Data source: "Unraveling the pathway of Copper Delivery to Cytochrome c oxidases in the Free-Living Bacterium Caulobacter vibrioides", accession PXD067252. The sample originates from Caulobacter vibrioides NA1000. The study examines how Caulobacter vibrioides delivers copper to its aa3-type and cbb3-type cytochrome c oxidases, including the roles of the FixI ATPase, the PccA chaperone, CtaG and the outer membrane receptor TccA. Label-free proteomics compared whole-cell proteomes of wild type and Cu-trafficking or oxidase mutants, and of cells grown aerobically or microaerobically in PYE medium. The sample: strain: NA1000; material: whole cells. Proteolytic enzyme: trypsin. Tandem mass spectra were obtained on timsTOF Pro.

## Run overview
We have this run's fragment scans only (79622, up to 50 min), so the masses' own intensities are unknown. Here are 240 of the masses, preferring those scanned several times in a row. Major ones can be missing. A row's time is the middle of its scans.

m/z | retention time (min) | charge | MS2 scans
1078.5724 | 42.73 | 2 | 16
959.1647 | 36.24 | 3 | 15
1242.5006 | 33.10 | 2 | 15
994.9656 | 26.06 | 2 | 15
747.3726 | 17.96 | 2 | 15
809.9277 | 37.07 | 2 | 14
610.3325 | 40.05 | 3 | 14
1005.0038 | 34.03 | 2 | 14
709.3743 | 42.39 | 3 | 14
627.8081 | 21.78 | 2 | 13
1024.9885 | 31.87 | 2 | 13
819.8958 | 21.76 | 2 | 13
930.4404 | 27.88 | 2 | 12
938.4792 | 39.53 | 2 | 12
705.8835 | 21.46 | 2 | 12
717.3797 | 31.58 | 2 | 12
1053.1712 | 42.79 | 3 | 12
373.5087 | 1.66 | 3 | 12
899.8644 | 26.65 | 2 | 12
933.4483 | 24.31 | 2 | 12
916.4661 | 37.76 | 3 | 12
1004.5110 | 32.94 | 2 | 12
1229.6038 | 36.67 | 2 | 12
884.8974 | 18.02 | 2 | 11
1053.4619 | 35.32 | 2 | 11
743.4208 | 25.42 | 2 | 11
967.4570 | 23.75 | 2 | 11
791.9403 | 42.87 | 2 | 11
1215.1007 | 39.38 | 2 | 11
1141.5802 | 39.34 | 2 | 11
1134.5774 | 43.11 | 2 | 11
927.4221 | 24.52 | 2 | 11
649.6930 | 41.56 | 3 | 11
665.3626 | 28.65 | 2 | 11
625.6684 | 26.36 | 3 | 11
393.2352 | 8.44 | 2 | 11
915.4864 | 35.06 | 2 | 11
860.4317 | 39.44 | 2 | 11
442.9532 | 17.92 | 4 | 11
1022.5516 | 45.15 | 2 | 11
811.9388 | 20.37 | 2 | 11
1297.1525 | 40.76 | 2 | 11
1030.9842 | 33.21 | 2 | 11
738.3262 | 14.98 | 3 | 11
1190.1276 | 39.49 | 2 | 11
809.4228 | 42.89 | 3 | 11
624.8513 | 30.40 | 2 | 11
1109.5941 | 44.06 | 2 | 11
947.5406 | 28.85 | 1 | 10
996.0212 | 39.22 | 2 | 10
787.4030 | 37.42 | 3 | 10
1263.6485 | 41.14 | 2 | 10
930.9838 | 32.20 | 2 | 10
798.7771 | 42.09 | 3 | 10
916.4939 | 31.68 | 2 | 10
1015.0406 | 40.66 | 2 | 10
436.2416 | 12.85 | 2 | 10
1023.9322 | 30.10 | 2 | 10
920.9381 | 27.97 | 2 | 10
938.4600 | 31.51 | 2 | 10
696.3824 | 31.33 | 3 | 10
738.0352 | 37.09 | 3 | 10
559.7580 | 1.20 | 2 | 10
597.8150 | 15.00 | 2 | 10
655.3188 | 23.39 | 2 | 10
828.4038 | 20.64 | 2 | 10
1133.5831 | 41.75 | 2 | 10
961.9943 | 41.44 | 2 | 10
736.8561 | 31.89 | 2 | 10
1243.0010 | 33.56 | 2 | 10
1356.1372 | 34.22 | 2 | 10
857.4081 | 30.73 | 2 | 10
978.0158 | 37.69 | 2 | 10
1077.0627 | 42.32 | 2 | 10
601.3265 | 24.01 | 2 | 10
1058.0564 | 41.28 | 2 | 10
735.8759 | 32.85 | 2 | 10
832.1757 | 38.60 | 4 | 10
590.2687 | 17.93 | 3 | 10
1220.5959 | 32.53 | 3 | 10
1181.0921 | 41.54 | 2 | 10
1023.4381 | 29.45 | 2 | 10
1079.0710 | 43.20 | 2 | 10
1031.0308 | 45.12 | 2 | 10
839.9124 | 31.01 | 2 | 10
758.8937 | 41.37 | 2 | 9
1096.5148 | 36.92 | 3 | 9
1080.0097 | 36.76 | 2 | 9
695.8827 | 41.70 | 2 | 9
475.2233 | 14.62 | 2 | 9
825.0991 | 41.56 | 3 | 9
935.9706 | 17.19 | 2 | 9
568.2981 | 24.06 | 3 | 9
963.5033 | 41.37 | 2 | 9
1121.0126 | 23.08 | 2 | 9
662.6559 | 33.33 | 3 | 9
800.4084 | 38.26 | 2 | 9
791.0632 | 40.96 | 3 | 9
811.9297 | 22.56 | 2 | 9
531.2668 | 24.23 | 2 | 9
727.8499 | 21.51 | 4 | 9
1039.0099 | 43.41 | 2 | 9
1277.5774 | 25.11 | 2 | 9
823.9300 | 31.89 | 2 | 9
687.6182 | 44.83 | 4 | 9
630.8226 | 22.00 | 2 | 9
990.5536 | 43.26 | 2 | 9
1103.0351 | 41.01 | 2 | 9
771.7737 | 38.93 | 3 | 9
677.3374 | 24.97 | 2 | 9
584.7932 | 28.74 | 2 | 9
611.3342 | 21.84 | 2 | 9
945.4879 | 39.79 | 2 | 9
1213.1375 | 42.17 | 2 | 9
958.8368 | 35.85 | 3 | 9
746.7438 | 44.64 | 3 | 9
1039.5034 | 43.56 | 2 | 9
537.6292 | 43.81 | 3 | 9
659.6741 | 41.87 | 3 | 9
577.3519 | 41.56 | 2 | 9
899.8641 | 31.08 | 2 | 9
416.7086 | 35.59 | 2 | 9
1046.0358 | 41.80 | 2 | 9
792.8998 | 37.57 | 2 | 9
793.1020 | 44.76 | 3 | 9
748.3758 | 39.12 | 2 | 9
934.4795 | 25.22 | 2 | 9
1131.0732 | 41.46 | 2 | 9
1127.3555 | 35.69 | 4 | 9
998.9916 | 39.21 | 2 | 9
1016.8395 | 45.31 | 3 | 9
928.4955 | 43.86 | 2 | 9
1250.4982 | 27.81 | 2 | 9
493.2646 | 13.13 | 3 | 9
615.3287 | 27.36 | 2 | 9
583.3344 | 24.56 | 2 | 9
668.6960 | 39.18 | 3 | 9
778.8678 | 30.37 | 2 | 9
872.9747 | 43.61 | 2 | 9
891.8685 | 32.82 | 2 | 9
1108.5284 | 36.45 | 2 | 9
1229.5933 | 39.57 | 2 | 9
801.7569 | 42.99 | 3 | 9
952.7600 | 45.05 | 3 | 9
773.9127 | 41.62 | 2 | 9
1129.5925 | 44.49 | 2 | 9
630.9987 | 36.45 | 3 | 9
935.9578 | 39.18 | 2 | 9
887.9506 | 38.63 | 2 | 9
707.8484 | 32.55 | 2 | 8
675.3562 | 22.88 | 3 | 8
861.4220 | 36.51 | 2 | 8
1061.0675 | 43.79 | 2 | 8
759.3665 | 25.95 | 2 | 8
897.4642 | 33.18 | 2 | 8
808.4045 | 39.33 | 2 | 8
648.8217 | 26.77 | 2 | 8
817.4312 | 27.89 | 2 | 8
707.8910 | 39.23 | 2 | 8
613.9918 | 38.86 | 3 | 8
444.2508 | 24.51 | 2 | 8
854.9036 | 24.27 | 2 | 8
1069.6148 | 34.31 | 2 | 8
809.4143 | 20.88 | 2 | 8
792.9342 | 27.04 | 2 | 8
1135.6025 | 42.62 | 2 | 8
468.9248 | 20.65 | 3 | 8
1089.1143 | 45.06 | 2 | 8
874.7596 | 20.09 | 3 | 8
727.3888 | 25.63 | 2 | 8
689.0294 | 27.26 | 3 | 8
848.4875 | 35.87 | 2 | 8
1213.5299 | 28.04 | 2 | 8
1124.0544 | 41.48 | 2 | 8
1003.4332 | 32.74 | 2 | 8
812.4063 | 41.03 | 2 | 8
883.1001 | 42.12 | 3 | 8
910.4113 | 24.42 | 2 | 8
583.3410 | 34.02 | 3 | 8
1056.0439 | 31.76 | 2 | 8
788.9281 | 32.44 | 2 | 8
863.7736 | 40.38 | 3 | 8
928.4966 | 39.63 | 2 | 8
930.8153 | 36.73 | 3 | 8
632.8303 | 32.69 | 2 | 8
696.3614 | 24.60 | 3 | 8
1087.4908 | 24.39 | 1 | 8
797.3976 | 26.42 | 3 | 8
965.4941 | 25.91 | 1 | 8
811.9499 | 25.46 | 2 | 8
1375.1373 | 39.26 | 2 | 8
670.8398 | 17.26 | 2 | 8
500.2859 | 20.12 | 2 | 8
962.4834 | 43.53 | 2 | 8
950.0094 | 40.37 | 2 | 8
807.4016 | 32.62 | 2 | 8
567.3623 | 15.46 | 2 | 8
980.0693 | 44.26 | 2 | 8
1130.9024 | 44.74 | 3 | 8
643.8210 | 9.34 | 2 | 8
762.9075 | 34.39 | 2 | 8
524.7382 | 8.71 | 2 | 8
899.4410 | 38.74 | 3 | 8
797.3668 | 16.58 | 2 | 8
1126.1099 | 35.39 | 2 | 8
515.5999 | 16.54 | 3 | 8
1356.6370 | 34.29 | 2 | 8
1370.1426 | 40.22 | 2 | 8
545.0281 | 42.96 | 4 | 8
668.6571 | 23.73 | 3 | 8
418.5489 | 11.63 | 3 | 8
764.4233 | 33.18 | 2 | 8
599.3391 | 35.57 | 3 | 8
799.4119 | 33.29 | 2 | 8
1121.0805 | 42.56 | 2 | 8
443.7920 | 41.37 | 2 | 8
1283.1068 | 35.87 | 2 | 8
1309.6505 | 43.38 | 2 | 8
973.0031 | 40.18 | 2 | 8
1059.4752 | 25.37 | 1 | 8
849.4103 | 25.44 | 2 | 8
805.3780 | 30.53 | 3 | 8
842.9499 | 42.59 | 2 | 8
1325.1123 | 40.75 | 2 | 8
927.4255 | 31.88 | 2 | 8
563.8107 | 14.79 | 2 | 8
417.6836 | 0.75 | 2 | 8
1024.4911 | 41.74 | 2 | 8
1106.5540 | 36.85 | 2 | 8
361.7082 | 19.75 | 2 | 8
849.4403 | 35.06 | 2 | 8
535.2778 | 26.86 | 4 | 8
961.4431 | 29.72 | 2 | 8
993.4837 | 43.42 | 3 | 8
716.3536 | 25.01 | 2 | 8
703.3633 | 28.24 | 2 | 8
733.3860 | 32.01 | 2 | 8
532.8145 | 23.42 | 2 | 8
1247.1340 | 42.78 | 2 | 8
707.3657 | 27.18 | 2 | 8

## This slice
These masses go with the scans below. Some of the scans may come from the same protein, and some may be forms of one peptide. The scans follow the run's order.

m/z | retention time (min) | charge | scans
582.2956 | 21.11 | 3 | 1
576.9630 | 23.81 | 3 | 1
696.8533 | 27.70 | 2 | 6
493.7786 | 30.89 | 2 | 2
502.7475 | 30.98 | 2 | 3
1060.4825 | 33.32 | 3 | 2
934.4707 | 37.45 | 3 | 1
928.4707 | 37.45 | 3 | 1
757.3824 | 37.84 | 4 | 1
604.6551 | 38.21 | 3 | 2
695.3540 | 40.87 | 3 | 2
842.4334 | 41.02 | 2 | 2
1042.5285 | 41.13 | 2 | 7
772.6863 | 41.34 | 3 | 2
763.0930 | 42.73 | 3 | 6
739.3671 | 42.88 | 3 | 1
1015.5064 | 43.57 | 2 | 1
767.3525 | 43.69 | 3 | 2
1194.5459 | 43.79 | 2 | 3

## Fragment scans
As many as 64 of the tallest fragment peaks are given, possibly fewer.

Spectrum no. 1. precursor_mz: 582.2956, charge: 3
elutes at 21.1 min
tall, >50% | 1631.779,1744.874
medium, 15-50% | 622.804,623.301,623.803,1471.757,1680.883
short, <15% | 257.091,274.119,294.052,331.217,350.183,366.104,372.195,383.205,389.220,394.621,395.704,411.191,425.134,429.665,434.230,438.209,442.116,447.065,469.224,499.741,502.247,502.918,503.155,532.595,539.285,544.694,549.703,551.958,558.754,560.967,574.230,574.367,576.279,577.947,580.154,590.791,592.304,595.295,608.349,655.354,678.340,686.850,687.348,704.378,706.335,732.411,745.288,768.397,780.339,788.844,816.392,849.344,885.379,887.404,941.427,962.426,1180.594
Peak annotations: 274.119: b2 | 383.205: int PER | 622.804: y11^2 | 623.301: y11^2 13C | 623.803: y11^2 13C2 | 678.340: y12-NH3^2 | 686.850: y12^2 | 687.348: y12^2 13C | 816.392: y14^2 | 1180.594: y11-CH4SO | 1471.757: y13 | 1631.779: y14 | 1744.874: p
Suggested sequence: LC(cam)VKPPERPDTM(ox)TGK [0.90]
Source protein: Ferrous iron transport protein B (CCNA_00749, A0A0H3C5G5)

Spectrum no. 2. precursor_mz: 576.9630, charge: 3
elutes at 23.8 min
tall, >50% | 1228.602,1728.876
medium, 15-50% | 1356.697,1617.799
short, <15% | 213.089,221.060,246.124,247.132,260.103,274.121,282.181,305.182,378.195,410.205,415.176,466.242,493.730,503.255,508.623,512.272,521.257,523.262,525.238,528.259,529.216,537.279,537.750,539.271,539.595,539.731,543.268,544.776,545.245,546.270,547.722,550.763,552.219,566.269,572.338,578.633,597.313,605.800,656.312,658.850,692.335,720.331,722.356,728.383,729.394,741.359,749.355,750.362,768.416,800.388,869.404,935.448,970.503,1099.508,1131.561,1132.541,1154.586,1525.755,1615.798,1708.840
Peak annotations: 246.124: a2 | 274.121: b2 | 305.182: y3 | 537.279: y5 | 539.271: y14^3 | 566.269: y10^2 | 605.800: y11-H2O^2 | 692.335: int PPERPD | 728.383: y13^2 | 749.355: y7 | 1131.561: y10 | 1228.602: y11 | 1356.697: y12 | 1525.755: b13 | 1615.798: y14 | 1728.876: p
Suggested sequence: LC(cam)VKPPERPDTMTGK [0.99]
Source protein: Ferrous iron transport protein B (CCNA_00749, A0A0H3C5G5)

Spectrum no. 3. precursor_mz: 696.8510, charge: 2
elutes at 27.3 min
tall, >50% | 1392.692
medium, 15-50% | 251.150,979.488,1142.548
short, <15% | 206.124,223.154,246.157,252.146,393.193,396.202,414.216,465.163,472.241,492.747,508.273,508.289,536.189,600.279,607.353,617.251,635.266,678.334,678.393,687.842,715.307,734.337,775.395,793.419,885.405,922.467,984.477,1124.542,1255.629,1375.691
Peak annotations: 223.154: a2 | 246.157: y2 | 251.150: b2 | 396.202: b3-H2O | 414.216: b3 | 465.163: int YGED | 492.747: b9^2 | 508.289: y4 | 600.279: b5 | 607.353: y5 | 678.393: y6 | 687.842: p-H2O^2 | 715.307: b6 | 793.419: y7 | 885.405: b8 | 922.467: y8 | 979.488: y9 | 984.477: b9 | 1124.542: y10-H2O | 1142.548: y10 | 1255.629: y11 | 1392.692: p
Suggested sequence: HLYGEDAVVYAR [0.50] / HIYGEDAVVYAR [0.50]
These differ only by I and L, which have the same mass.
Source protein: Cysteine--tRNA ligase (cysS, B8GZS3)

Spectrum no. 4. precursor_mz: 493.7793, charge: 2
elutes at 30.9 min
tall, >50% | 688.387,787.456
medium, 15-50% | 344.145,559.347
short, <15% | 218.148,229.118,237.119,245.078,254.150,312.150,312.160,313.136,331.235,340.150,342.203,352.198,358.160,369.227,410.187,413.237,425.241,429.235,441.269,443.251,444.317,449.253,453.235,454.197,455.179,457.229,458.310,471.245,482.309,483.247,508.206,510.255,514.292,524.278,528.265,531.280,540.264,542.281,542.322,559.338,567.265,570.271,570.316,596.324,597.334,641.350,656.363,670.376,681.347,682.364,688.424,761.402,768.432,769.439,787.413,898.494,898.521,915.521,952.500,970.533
Peak annotations: 218.148: y2 | 229.118: int VE | 245.078: int ED | 331.235: y3 | 340.150: int EDL-H2O | 342.203: int DLL | 344.145: int VED | 358.160: int EDL | 413.237: int DLLA | 444.317: y4 | 449.253: y8-H2O^2 | 457.229: int VEDL | 471.245: int EDLL | 542.322: y5-NH3 | 559.347: y5 | 670.376: y6-H2O | 688.387: y6 | 769.439: y7-H2O | 787.456: y7 | 898.494: y8-NH3 | 915.521: y8
Suggested sequence: AQVEDLLAK [0.99]
Source protein: Cysteine--tRNA ligase (cysS, B8GZS3)

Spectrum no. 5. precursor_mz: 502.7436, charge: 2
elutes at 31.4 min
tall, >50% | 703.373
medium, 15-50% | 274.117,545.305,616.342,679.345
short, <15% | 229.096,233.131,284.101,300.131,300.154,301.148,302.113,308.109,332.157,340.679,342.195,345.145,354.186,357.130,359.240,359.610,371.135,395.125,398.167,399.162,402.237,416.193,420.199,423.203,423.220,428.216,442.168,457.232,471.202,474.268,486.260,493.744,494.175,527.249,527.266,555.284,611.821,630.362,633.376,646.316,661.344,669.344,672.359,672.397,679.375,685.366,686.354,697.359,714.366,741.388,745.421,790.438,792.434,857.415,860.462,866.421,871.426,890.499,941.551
Peak annotations: 274.117: a2 | 284.101: b2-H2O | 300.154: int DAI | 302.113: b2 | 359.240: y3 | 371.135: b3-H2O | 416.193: int WSAA | 442.168: b4-H2O | 474.268: y4 | 493.744: p-H2O^2 | 545.305: y5 | 616.342: y6 | 685.366: y7-H2O | 703.373: y7
Suggested sequence: DWSAADAIR [0.99]
Source protein: Cysteine--tRNA ligase (cysS, B8GZS3)

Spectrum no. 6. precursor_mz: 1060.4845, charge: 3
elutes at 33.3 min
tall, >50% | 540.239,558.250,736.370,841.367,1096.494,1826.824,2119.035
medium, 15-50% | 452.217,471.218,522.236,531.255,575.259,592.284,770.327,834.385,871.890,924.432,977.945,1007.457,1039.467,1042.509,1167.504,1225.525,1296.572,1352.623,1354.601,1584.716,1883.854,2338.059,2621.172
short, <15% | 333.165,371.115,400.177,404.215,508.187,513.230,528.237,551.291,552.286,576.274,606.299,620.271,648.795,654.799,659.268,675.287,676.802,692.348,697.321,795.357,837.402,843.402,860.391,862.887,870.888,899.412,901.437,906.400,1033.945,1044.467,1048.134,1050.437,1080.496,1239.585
Peak annotations: -
Suggested sequence: no confident match
Part of the spectrum fits: GSTGPASPDAPAASANPYAGAAAEGDSTGGAFDAKA, 3+, precursor 1060.15. Ions: 404.215: y4 | 471.218: b6 | 558.250: b7 | 770.327: b9 | 841.367: b10 | 1039.467: y11 | 1080.496: b13 | 1096.494: y12 | 1296.572: y14 | 1826.824: y20 | 2338.059: y26 | 2621.172: y29

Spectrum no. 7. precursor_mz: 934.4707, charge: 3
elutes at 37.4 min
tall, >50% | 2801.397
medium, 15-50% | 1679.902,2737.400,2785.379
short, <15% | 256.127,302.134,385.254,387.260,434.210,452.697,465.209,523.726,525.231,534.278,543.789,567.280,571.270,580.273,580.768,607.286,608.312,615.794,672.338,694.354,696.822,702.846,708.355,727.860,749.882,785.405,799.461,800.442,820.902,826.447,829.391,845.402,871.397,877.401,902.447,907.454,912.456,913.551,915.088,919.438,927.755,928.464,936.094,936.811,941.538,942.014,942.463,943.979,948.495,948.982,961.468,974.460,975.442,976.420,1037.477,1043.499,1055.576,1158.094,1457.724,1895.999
Peak annotations: 385.254: y3 | 543.789: y9^2 | 571.270: b10-H2O^2 | 580.273: b10^2 | 607.286: b11-NH3^2 | 608.312: y10^2 | 615.794: b11^2 | 672.338: b12^2 | 694.354: y12^2 | 928.464: p-H2O^3 | 2801.397: p
Suggested sequence: IADRM(ox)EENLAALATAETWDNGKPIR [0.90]
Source protein: Aldehyde dehydrogenase (CCNA_03695, A0A0H3CCV8)

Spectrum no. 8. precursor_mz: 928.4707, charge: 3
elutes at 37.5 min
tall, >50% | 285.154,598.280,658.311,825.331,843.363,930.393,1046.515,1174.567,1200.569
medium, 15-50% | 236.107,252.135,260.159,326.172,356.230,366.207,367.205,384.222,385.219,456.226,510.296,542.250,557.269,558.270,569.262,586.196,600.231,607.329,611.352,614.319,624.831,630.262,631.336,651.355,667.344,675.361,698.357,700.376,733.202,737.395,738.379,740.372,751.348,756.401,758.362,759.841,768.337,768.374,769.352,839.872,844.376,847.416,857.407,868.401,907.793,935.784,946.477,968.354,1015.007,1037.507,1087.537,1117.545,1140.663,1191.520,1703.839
Peak annotations: 285.154: b3 | 326.172: int PLD | 356.230: y3-H2O | 366.207: b4-H2O | 367.205: b4-NH3 | 384.222: b4 | 611.352: b6 | 614.319: y5-NH3 | 631.336: y5 | 651.355: b7-NH3 | 737.395: b8-H2O | 738.379: b8-NH3 | 768.374: y14^2 | 847.416: y7 | 1015.007: y19^2 | 1046.515: y9 | 1117.545: y10 | 1174.567: y11 | 1200.569: y23^2 | 1703.839: y16
Suggested sequence: VNAVVQGSPLDPATM(ox)IGAQASEEQLNK [0.90]
Source protein: Aldehyde dehydrogenase (CCNA_03695, A0A0H3CCV8)

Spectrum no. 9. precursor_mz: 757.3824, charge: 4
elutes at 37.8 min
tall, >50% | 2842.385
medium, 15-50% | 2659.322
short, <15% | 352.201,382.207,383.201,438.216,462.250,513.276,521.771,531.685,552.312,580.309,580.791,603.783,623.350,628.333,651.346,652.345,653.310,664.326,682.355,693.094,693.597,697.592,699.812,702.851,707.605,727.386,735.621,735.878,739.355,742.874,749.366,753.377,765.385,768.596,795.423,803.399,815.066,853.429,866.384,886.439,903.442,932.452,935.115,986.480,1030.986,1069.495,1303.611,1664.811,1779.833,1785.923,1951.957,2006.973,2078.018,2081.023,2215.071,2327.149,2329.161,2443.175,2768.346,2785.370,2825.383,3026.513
Peak annotations: 352.201: b4-H2O | 603.783: y10^2 | 795.423: b8-NH3 | 803.399: y7 | 815.066: y22^3 | 886.439: y24^3 | 932.452: y8 | 1030.986: y19-NH3^2 | 1069.495: y9 | 1303.611: y11 | 1664.811: y14 | 1779.833: y15 | 2006.973: y18 | 2078.018: y19 | 2215.071: y20 | 2443.175: y22 | 2768.346: y25-NH3 | 2785.370: y25 | 2825.383: y26-NH3 | 2842.385: y26 | 3026.513: p
Suggested sequence: ALGQTIDIHAGGIDLTFPHHENEVAQSR [0.99]
Source protein: Cysteine--tRNA ligase (cysS, B8GZS3)

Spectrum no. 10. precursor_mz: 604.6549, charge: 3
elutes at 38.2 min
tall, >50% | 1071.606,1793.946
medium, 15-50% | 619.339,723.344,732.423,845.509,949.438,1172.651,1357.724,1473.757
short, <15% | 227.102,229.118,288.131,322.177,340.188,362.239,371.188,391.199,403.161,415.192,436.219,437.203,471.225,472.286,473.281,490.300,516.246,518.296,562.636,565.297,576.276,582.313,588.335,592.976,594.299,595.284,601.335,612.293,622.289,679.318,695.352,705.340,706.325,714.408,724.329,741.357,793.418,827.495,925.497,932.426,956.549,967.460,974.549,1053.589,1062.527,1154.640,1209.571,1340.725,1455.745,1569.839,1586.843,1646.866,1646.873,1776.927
Peak annotations: 227.102: int PE | 229.118: int LD | 322.177: b3-NH3 | 340.188: int PEL | 362.239: y3 | 403.161: int DWT | 436.219: b4-H2O | 437.203: b4-NH3 | 472.286: y4-H2O | 490.300: y4 | 516.246: int LDWT | 582.313: int PELLE | 601.335: y5-H2O | 619.339: y5 | 714.408: y6-H2O | 723.344: b6-H2O | 724.329: b6-NH3 | 732.423: y6 | 741.357: b6 | 827.495: y7-H2O | 845.509: y7 | 949.438: b8-H2O | 956.549: y8-H2O | 967.460: b8 | 974.549: y8 | 1053.589: y9-H2O | 1062.527: b9-H2O | 1071.606: y9 | 1154.640: y10-H2O | 1172.651: y10 | 1340.725: y11-H2O | 1455.745: y12-H2O | 1473.757: y12 | 1586.843: y13
Suggested sequence: QPLDWTPELLEQSKK [0.99]
Source protein: Cysteine--tRNA ligase (cysS, B8GZS3)

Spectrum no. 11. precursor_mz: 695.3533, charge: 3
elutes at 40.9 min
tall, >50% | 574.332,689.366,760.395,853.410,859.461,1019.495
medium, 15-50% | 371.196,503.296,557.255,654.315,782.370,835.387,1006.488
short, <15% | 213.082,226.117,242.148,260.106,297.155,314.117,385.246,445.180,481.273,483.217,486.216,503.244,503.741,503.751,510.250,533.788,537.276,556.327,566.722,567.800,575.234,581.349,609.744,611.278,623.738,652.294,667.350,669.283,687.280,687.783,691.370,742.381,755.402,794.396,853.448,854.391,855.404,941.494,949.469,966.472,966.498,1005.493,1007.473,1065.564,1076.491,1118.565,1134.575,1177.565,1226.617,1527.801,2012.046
Peak annotations: 226.117: int PQ | 242.148: b3 | 260.106: int VC(cam) | 297.155: int APQ | 371.196: b4 | 486.216: b5 | 503.296: y4 | 510.250: y9^2 | 556.327: y5-H2O | 557.255: b6 | 574.332: y5 | 654.315: b7 | 689.366: y6 | 742.381: y7-H2O | 755.402: y14-H2O^2 | 760.395: y7 | 782.370: b8 | 835.387: b9-H2O | 853.410: b9 | 859.461: y8 | 949.469: b10-NH3 | 966.498: b10 | 1019.495: y9 | 1065.564: b11 | 1118.565: y10 | 1527.801: y14
Suggested sequence: LAGEDAPQALVC(cam)VADATNLR [0.99]
Source protein: Ferrous iron transport protein B (CCNA_00749, A0A0H3C5G5)

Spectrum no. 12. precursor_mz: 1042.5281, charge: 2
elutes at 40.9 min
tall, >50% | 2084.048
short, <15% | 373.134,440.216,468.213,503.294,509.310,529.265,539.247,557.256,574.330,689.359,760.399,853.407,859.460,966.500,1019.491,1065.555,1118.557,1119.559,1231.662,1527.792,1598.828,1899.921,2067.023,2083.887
The same neutral mass as scan 11, in a different charge state and at about the same time. Shared peaks include that scan's y4, y5, y6, y7, y8, y9, y10 and y14.
Peak annotations: 373.134: int AGED | 468.213: b5-H2O | 503.294: y4 | 509.310: int PQALV | 529.265: a6 | 539.247: b6-H2O | 557.256: b6 | 574.330: y5 | 689.359: y6 | 760.399: y7 | 853.407: b9 | 859.460: y8 | 966.500: b10 | 1019.491: y9 | 1065.555: b11 | 1118.557: y10 | 1231.662: y11 | 1527.792: y14 | 1598.828: y15 | 1899.921: y18 | 2084.048: p
Suggested sequence: LAGEDAPQALVC(cam)VADATNLR [0.99]
Source protein: Ferrous iron transport protein B (CCNA_00749, A0A0H3C5G5)

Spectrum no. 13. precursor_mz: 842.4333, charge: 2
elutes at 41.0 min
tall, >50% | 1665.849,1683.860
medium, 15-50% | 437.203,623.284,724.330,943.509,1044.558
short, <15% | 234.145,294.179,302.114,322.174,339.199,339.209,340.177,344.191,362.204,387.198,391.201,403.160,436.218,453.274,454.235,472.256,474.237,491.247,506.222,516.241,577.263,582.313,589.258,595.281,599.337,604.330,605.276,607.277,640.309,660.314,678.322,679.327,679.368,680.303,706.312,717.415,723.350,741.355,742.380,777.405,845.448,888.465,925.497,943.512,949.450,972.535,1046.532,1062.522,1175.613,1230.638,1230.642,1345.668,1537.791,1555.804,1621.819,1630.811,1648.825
Relative to scan 10, the neutral mass is about 128.09 Da lighter. Shared peaks include scan 10's b6. Shifted by that mass: scan 10's y3 to 234.145 (y2 here), y4 to 362.204 (y3 here), y5 to 491.247 (y4 here), y6 to 604.330 (y5 here), y7 to 717.415 (y6 here).
Peak annotations: 234.145: y2 | 302.114: int DW | 322.174: b3-NH3 | 339.199: b3 | 344.191: y3-H2O | 362.204: y3 | 403.160: int DWT | 436.218: b4-H2O | 437.203: b4-NH3 | 453.274: int PELL | 454.235: b4 | 472.256: y8^2 | 491.247: y4 | 582.313: int PELLE | 604.330: y5 | 623.284: b5-NH3 | 640.309: b5 | 717.415: y6 | 723.350: b6-H2O | 724.330: b6-NH3 | 741.355: b6 | 925.497: y8-H2O | 943.509: y8 | 949.450: b8-H2O | 1044.558: y9 | 1062.522: b9-H2O | 1175.613: b10-H2O | 1230.638: y10 | 1345.668: y11 | 1537.791: y13-H2O | 1555.804: y13 | 1683.860: p
Suggested sequence: QPLDWTPELLEQSK [0.99]
Source protein: Cysteine--tRNA ligase (cysS, B8GZS3)

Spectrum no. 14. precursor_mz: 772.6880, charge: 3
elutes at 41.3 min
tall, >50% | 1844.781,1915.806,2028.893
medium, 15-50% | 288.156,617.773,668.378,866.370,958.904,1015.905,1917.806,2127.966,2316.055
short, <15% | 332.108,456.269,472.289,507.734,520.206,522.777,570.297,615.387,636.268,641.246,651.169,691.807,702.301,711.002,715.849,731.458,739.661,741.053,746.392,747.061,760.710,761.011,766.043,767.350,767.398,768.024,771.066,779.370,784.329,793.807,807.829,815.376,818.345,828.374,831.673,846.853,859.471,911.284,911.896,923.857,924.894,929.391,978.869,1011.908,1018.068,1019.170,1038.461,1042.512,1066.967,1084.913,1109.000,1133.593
Peak annotations: 288.156: b3 | 617.773: y11^2 | 779.370: y7 | 784.329: y13^2 | 1844.781: y15 | 1915.806: y16 | 2028.893: y17 | 2127.966: y18 | 2316.055: p
Suggested sequence: TSVLANYWM(ox)HNGFLDMSGEK [0.90]
Source protein: Cysteine--tRNA ligase (cysS, B8GZS3)

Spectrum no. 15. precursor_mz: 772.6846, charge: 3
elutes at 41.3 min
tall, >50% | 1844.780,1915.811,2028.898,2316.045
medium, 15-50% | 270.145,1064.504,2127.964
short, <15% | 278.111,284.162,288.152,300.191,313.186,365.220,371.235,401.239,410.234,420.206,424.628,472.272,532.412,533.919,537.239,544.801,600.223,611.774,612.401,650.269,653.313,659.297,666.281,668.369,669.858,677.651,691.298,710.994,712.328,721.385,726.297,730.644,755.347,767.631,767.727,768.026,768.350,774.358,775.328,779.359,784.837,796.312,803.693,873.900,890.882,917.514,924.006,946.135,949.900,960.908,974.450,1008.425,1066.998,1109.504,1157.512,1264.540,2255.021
Same precursor as scan 14 and at about the same time. Recurring here: that scan's b3, y7, y15, y16, y17 and y18.
Peak annotations: 270.145: b3-H2O | 278.111: int NY | 288.152: b3 | 300.191: int SVL | 401.239: b4 | 420.206: y4 | 472.272: b5 | 659.297: y12-CH4SO^2 | 666.281: y6 | 691.298: y12^2 | 775.328: y13-H2O^2 | 779.359: y7 | 949.900: y16-NH3^2 | 1844.780: y15 | 1915.811: y16 | 2028.898: y17 | 2127.964: y18 | 2316.045: p
Suggested sequence: TSVLANYWM(ox)HNGFLDMSGEK [0.90]
Source protein: Cysteine--tRNA ligase (cysS, B8GZS3)

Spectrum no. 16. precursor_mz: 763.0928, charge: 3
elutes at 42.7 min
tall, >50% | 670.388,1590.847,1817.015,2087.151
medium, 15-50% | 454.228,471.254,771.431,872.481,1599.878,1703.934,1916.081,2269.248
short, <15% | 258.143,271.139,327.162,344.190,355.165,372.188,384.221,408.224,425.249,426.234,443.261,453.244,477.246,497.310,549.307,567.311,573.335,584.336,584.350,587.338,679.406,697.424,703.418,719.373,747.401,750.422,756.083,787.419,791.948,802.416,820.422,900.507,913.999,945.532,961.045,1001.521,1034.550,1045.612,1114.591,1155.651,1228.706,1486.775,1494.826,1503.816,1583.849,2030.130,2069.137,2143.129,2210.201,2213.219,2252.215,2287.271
Peak annotations: 258.143: b3 | 271.139: int GNV | 344.190: a4 | 355.165: b4-NH3 | 372.188: b4 | 384.221: int LGNV | 443.261: a5 | 453.244: b5-H2O | 454.228: b5-NH3 | 471.254: b5 | 477.246: int IPHE | 567.311: b6-NH3 | 573.335: y5 | 584.336: b6 | 587.338: b11^2 | 670.388: y6 | 679.406: b7-H2O | 697.424: b7 | 719.373: int PHELLE | 747.401: y13^2 | 771.431: y7 | 787.419: y14-NH3^2 | 872.481: y8 | 900.507: y16-NH3^2 | 1001.521: y9 | 1155.651: b11-H2O | 1590.847: y14 | 1599.878: b15-H2O | 1703.934: y15 | 1817.015: y16 | 1916.081: y17 | 2030.130: y18 | 2069.137: y19-H2O | 2087.151: y19 | 2287.271: p
Suggested sequence: SLGNVIIPHELLETTPGEVIR [0.99]
Source protein: Cysteine--tRNA ligase (cysS, B8GZS3)

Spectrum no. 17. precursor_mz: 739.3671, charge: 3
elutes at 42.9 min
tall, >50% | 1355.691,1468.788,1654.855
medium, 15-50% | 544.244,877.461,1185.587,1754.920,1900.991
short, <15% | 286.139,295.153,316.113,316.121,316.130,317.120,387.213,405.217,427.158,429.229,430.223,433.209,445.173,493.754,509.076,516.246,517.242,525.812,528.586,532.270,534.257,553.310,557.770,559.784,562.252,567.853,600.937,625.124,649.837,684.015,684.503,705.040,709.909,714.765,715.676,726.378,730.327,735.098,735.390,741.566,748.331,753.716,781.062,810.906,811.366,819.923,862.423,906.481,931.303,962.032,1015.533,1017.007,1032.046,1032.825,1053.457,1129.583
Peak annotations: 316.113: b3 | 387.213: y6^2 | 433.209: int GEFV | 445.173: b4-H2O | 534.257: a5 | 544.244: b5-H2O | 557.770: y9^2 | 562.252: b5 | 649.837: y11^2 | 726.378: y13-NH3^2 | 730.327: b6-H2O | 748.331: b6 | 877.461: y15^2 | 1015.533: y17^2 | 1185.587: y10 | 1355.691: y12 | 1468.788: y13 | 1654.855: y14 | 1900.991: y16
Suggested sequence: EGEFVWIGLAEPDEAELRR [0.99]
Source protein: Magnesium and cobalt transport protein CorA (CCNA_03285, A0A0H3CBZ0)

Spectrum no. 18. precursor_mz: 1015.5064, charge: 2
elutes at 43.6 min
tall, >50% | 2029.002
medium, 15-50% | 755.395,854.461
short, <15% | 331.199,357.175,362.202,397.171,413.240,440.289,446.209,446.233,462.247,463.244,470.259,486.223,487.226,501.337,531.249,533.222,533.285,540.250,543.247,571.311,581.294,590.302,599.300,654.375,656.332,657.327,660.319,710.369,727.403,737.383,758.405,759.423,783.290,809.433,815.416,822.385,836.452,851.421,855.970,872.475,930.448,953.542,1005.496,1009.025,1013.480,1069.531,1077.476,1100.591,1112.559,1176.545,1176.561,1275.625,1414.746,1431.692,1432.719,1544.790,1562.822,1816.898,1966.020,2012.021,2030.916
Peak annotations: 357.175: int DALG | 397.171: b4-H2O | 413.240: int LDAL | 462.247: y3 | 486.223: b5 | 533.285: y4 | 571.311: a6 | 581.294: b6-H2O | 590.302: y5 | 599.300: b6 | 656.332: b7 | 727.403: a8 | 737.383: b8-H2O | 755.395: b8 | 758.405: y7 | 815.416: y8 | 836.452: b9-H2O | 854.461: b9 | 930.448: y9 | 953.542: b10 | 1013.480: y10-CH4SO | 1077.476: y10 | 1176.545: y11 | 1275.625: y12 | 1431.692: y14 | 1544.790: y15
Suggested sequence: GELDALGVVVM(ox)DGPAGATWR [0.99]
Source protein: Cysteine--tRNA ligase (cysS, B8GZS3)

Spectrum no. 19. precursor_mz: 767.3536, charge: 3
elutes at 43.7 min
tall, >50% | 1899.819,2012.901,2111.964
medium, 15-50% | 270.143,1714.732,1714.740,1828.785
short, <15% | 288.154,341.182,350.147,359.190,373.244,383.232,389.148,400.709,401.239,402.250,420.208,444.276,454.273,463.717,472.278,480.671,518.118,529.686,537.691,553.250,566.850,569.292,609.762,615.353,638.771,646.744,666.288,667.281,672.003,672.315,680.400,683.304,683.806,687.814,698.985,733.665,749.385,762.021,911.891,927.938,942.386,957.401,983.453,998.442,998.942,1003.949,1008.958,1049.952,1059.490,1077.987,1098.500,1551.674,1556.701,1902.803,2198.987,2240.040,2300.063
Relative to scan 15, the neutral mass is about 15.99 Da lighter. Shared peaks include that scan's b3, b4, b5, y4 and y6. Moved by the same mass, divided by the ion's charge: that scan's y12^2 to 683.304, y15 to 1828.785, y16 to 1899.819, y17 to 2012.901, y18 to 2111.964.
Peak annotations: 270.143: b3-H2O | 288.154: b3 | 373.244: a4 | 383.232: b4-H2O | 401.239: b4 | 420.208: y4 | 454.273: b5-H2O | 463.717: y8^2 | 472.278: b5 | 569.292: b6-NH3 | 666.288: y6 | 683.304: y12^2 | 683.806: y12^2 13C | 687.814: b12^2 | 749.385: b7 | 983.453: y9 | 998.442: y17-NH3^2 | 998.942: y17-NH3^2 13C | 1003.949: b18-H2O^2 | 1551.674: y13 | 1714.732: y14 | 1828.785: y15 | 1899.819: y16 | 2012.901: y17 | 2111.964: y18 | 2198.987: y19 | 2300.063: p
Suggested sequence: TSVLANYWMHNGFLDMSGEK [0.99]
Source protein: Cysteine--tRNA ligase (cysS, B8GZS3)

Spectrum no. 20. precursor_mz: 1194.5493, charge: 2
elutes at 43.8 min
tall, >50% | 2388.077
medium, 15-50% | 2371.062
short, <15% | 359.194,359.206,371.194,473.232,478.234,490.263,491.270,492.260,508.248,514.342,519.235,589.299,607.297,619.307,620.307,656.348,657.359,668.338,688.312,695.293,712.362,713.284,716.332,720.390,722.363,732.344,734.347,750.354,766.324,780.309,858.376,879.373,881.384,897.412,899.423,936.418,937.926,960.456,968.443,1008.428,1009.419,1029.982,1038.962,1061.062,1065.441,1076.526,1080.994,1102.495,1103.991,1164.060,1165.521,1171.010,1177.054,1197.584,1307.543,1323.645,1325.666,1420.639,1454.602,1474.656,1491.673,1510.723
Peak annotations: 359.206: y3 | 371.194: b4 | 519.235: y4 | 619.307: b6 | 732.344: b7-H2O | 750.354: b7 | 780.309: y6 | 879.373: y7 | 897.412: b8 | 968.443: b9 | 1008.428: y8 | 1065.441: y9 | 1102.495: y19^2 | 1307.543: y11 | 1323.645: b12 | 1420.639: y12 | 1474.656: y13-NH3 | 1491.673: y13 | 2388.077: p
Suggested sequence: ALEGFTMFALNQGEVC(cam)TC(cam)PSR [0.99]
Source protein: Aldehyde dehydrogenase (CCNA_03695, A0A0H3CCV8)

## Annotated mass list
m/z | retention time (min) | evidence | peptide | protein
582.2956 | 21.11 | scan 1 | LC(cam)VKPPERPDTM(ox)TGK | Ferrous iron transport protein B (A0A0H3C5G5)
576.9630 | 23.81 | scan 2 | LC(cam)VKPPERPDTMTGK | Ferrous iron transport protein B (A0A0H3C5G5)
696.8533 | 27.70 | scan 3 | HLYGEDAVVYAR (I or L uncertain) | cysS
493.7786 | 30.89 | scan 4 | AQVEDLLAK | cysS
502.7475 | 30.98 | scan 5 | DWSAADAIR | cysS
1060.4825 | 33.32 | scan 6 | no label | -
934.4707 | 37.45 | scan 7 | IADRM(ox)EENLAALATAETWDNGKPIR | Aldehyde dehydrogenase (A0A0H3CCV8)
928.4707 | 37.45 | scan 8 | VNAVVQGSPLDPATM(ox)IGAQASEEQLNK | Aldehyde dehydrogenase (A0A0H3CCV8)
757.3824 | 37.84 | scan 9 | ALGQTIDIHAGGIDLTFPHHENEVAQSR | cysS
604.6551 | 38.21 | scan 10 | QPLDWTPELLEQSKK | cysS
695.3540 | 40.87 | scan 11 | LAGEDAPQALVC(cam)VADATNLR | Ferrous iron transport protein B (A0A0H3C5G5)
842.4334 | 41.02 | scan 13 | QPLDWTPELLEQSK | cysS
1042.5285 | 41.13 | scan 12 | LAGEDAPQALVC(cam)VADATNLR | Ferrous iron transport protein B (A0A0H3C5G5)
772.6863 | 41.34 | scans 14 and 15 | TSVLANYWM(ox)HNGFLDMSGEK | cysS
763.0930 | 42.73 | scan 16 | SLGNVIIPHELLETTPGEVIR | cysS
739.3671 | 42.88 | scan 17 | EGEFVWIGLAEPDEAELRR | Magnesium and cobalt transport protein CorA (A0A0H3CBZ0)
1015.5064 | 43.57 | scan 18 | GELDALGVVVM(ox)DGPAGATWR | cysS
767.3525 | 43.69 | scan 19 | TSVLANYWMHNGFLDMSGEK | cysS
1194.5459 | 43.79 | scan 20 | ALEGFTMFALNQGEVC(cam)TC(cam)PSR | Aldehyde dehydrogenase (A0A0H3CCV8)

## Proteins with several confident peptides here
- Scans 1, 2, 11 and 12: 2 peptides of Ferrous iron transport protein B (CCNA_00749, A0A0H3C5G5). These scans cover residues 94-113 and 213-227 of its 631 residues.
- Scans 3, 4, 5, 9, 10, 13, 14, 15, 16, 18 and 19: 9 peptides of Cysteine--tRNA ligase (cysS, B8GZS3). These scans cover residues 57-68, 218-245, 250-269, 273-293, 303-317, 415-423 and 432-460 of its 463 residues.
- Scans 7, 8 and 20: 3 peptides of Aldehyde dehydrogenase (CCNA_03695, A0A0H3CCV8). These scans cover residues 87-111, 286-306 and 325-351 of its 506 residues.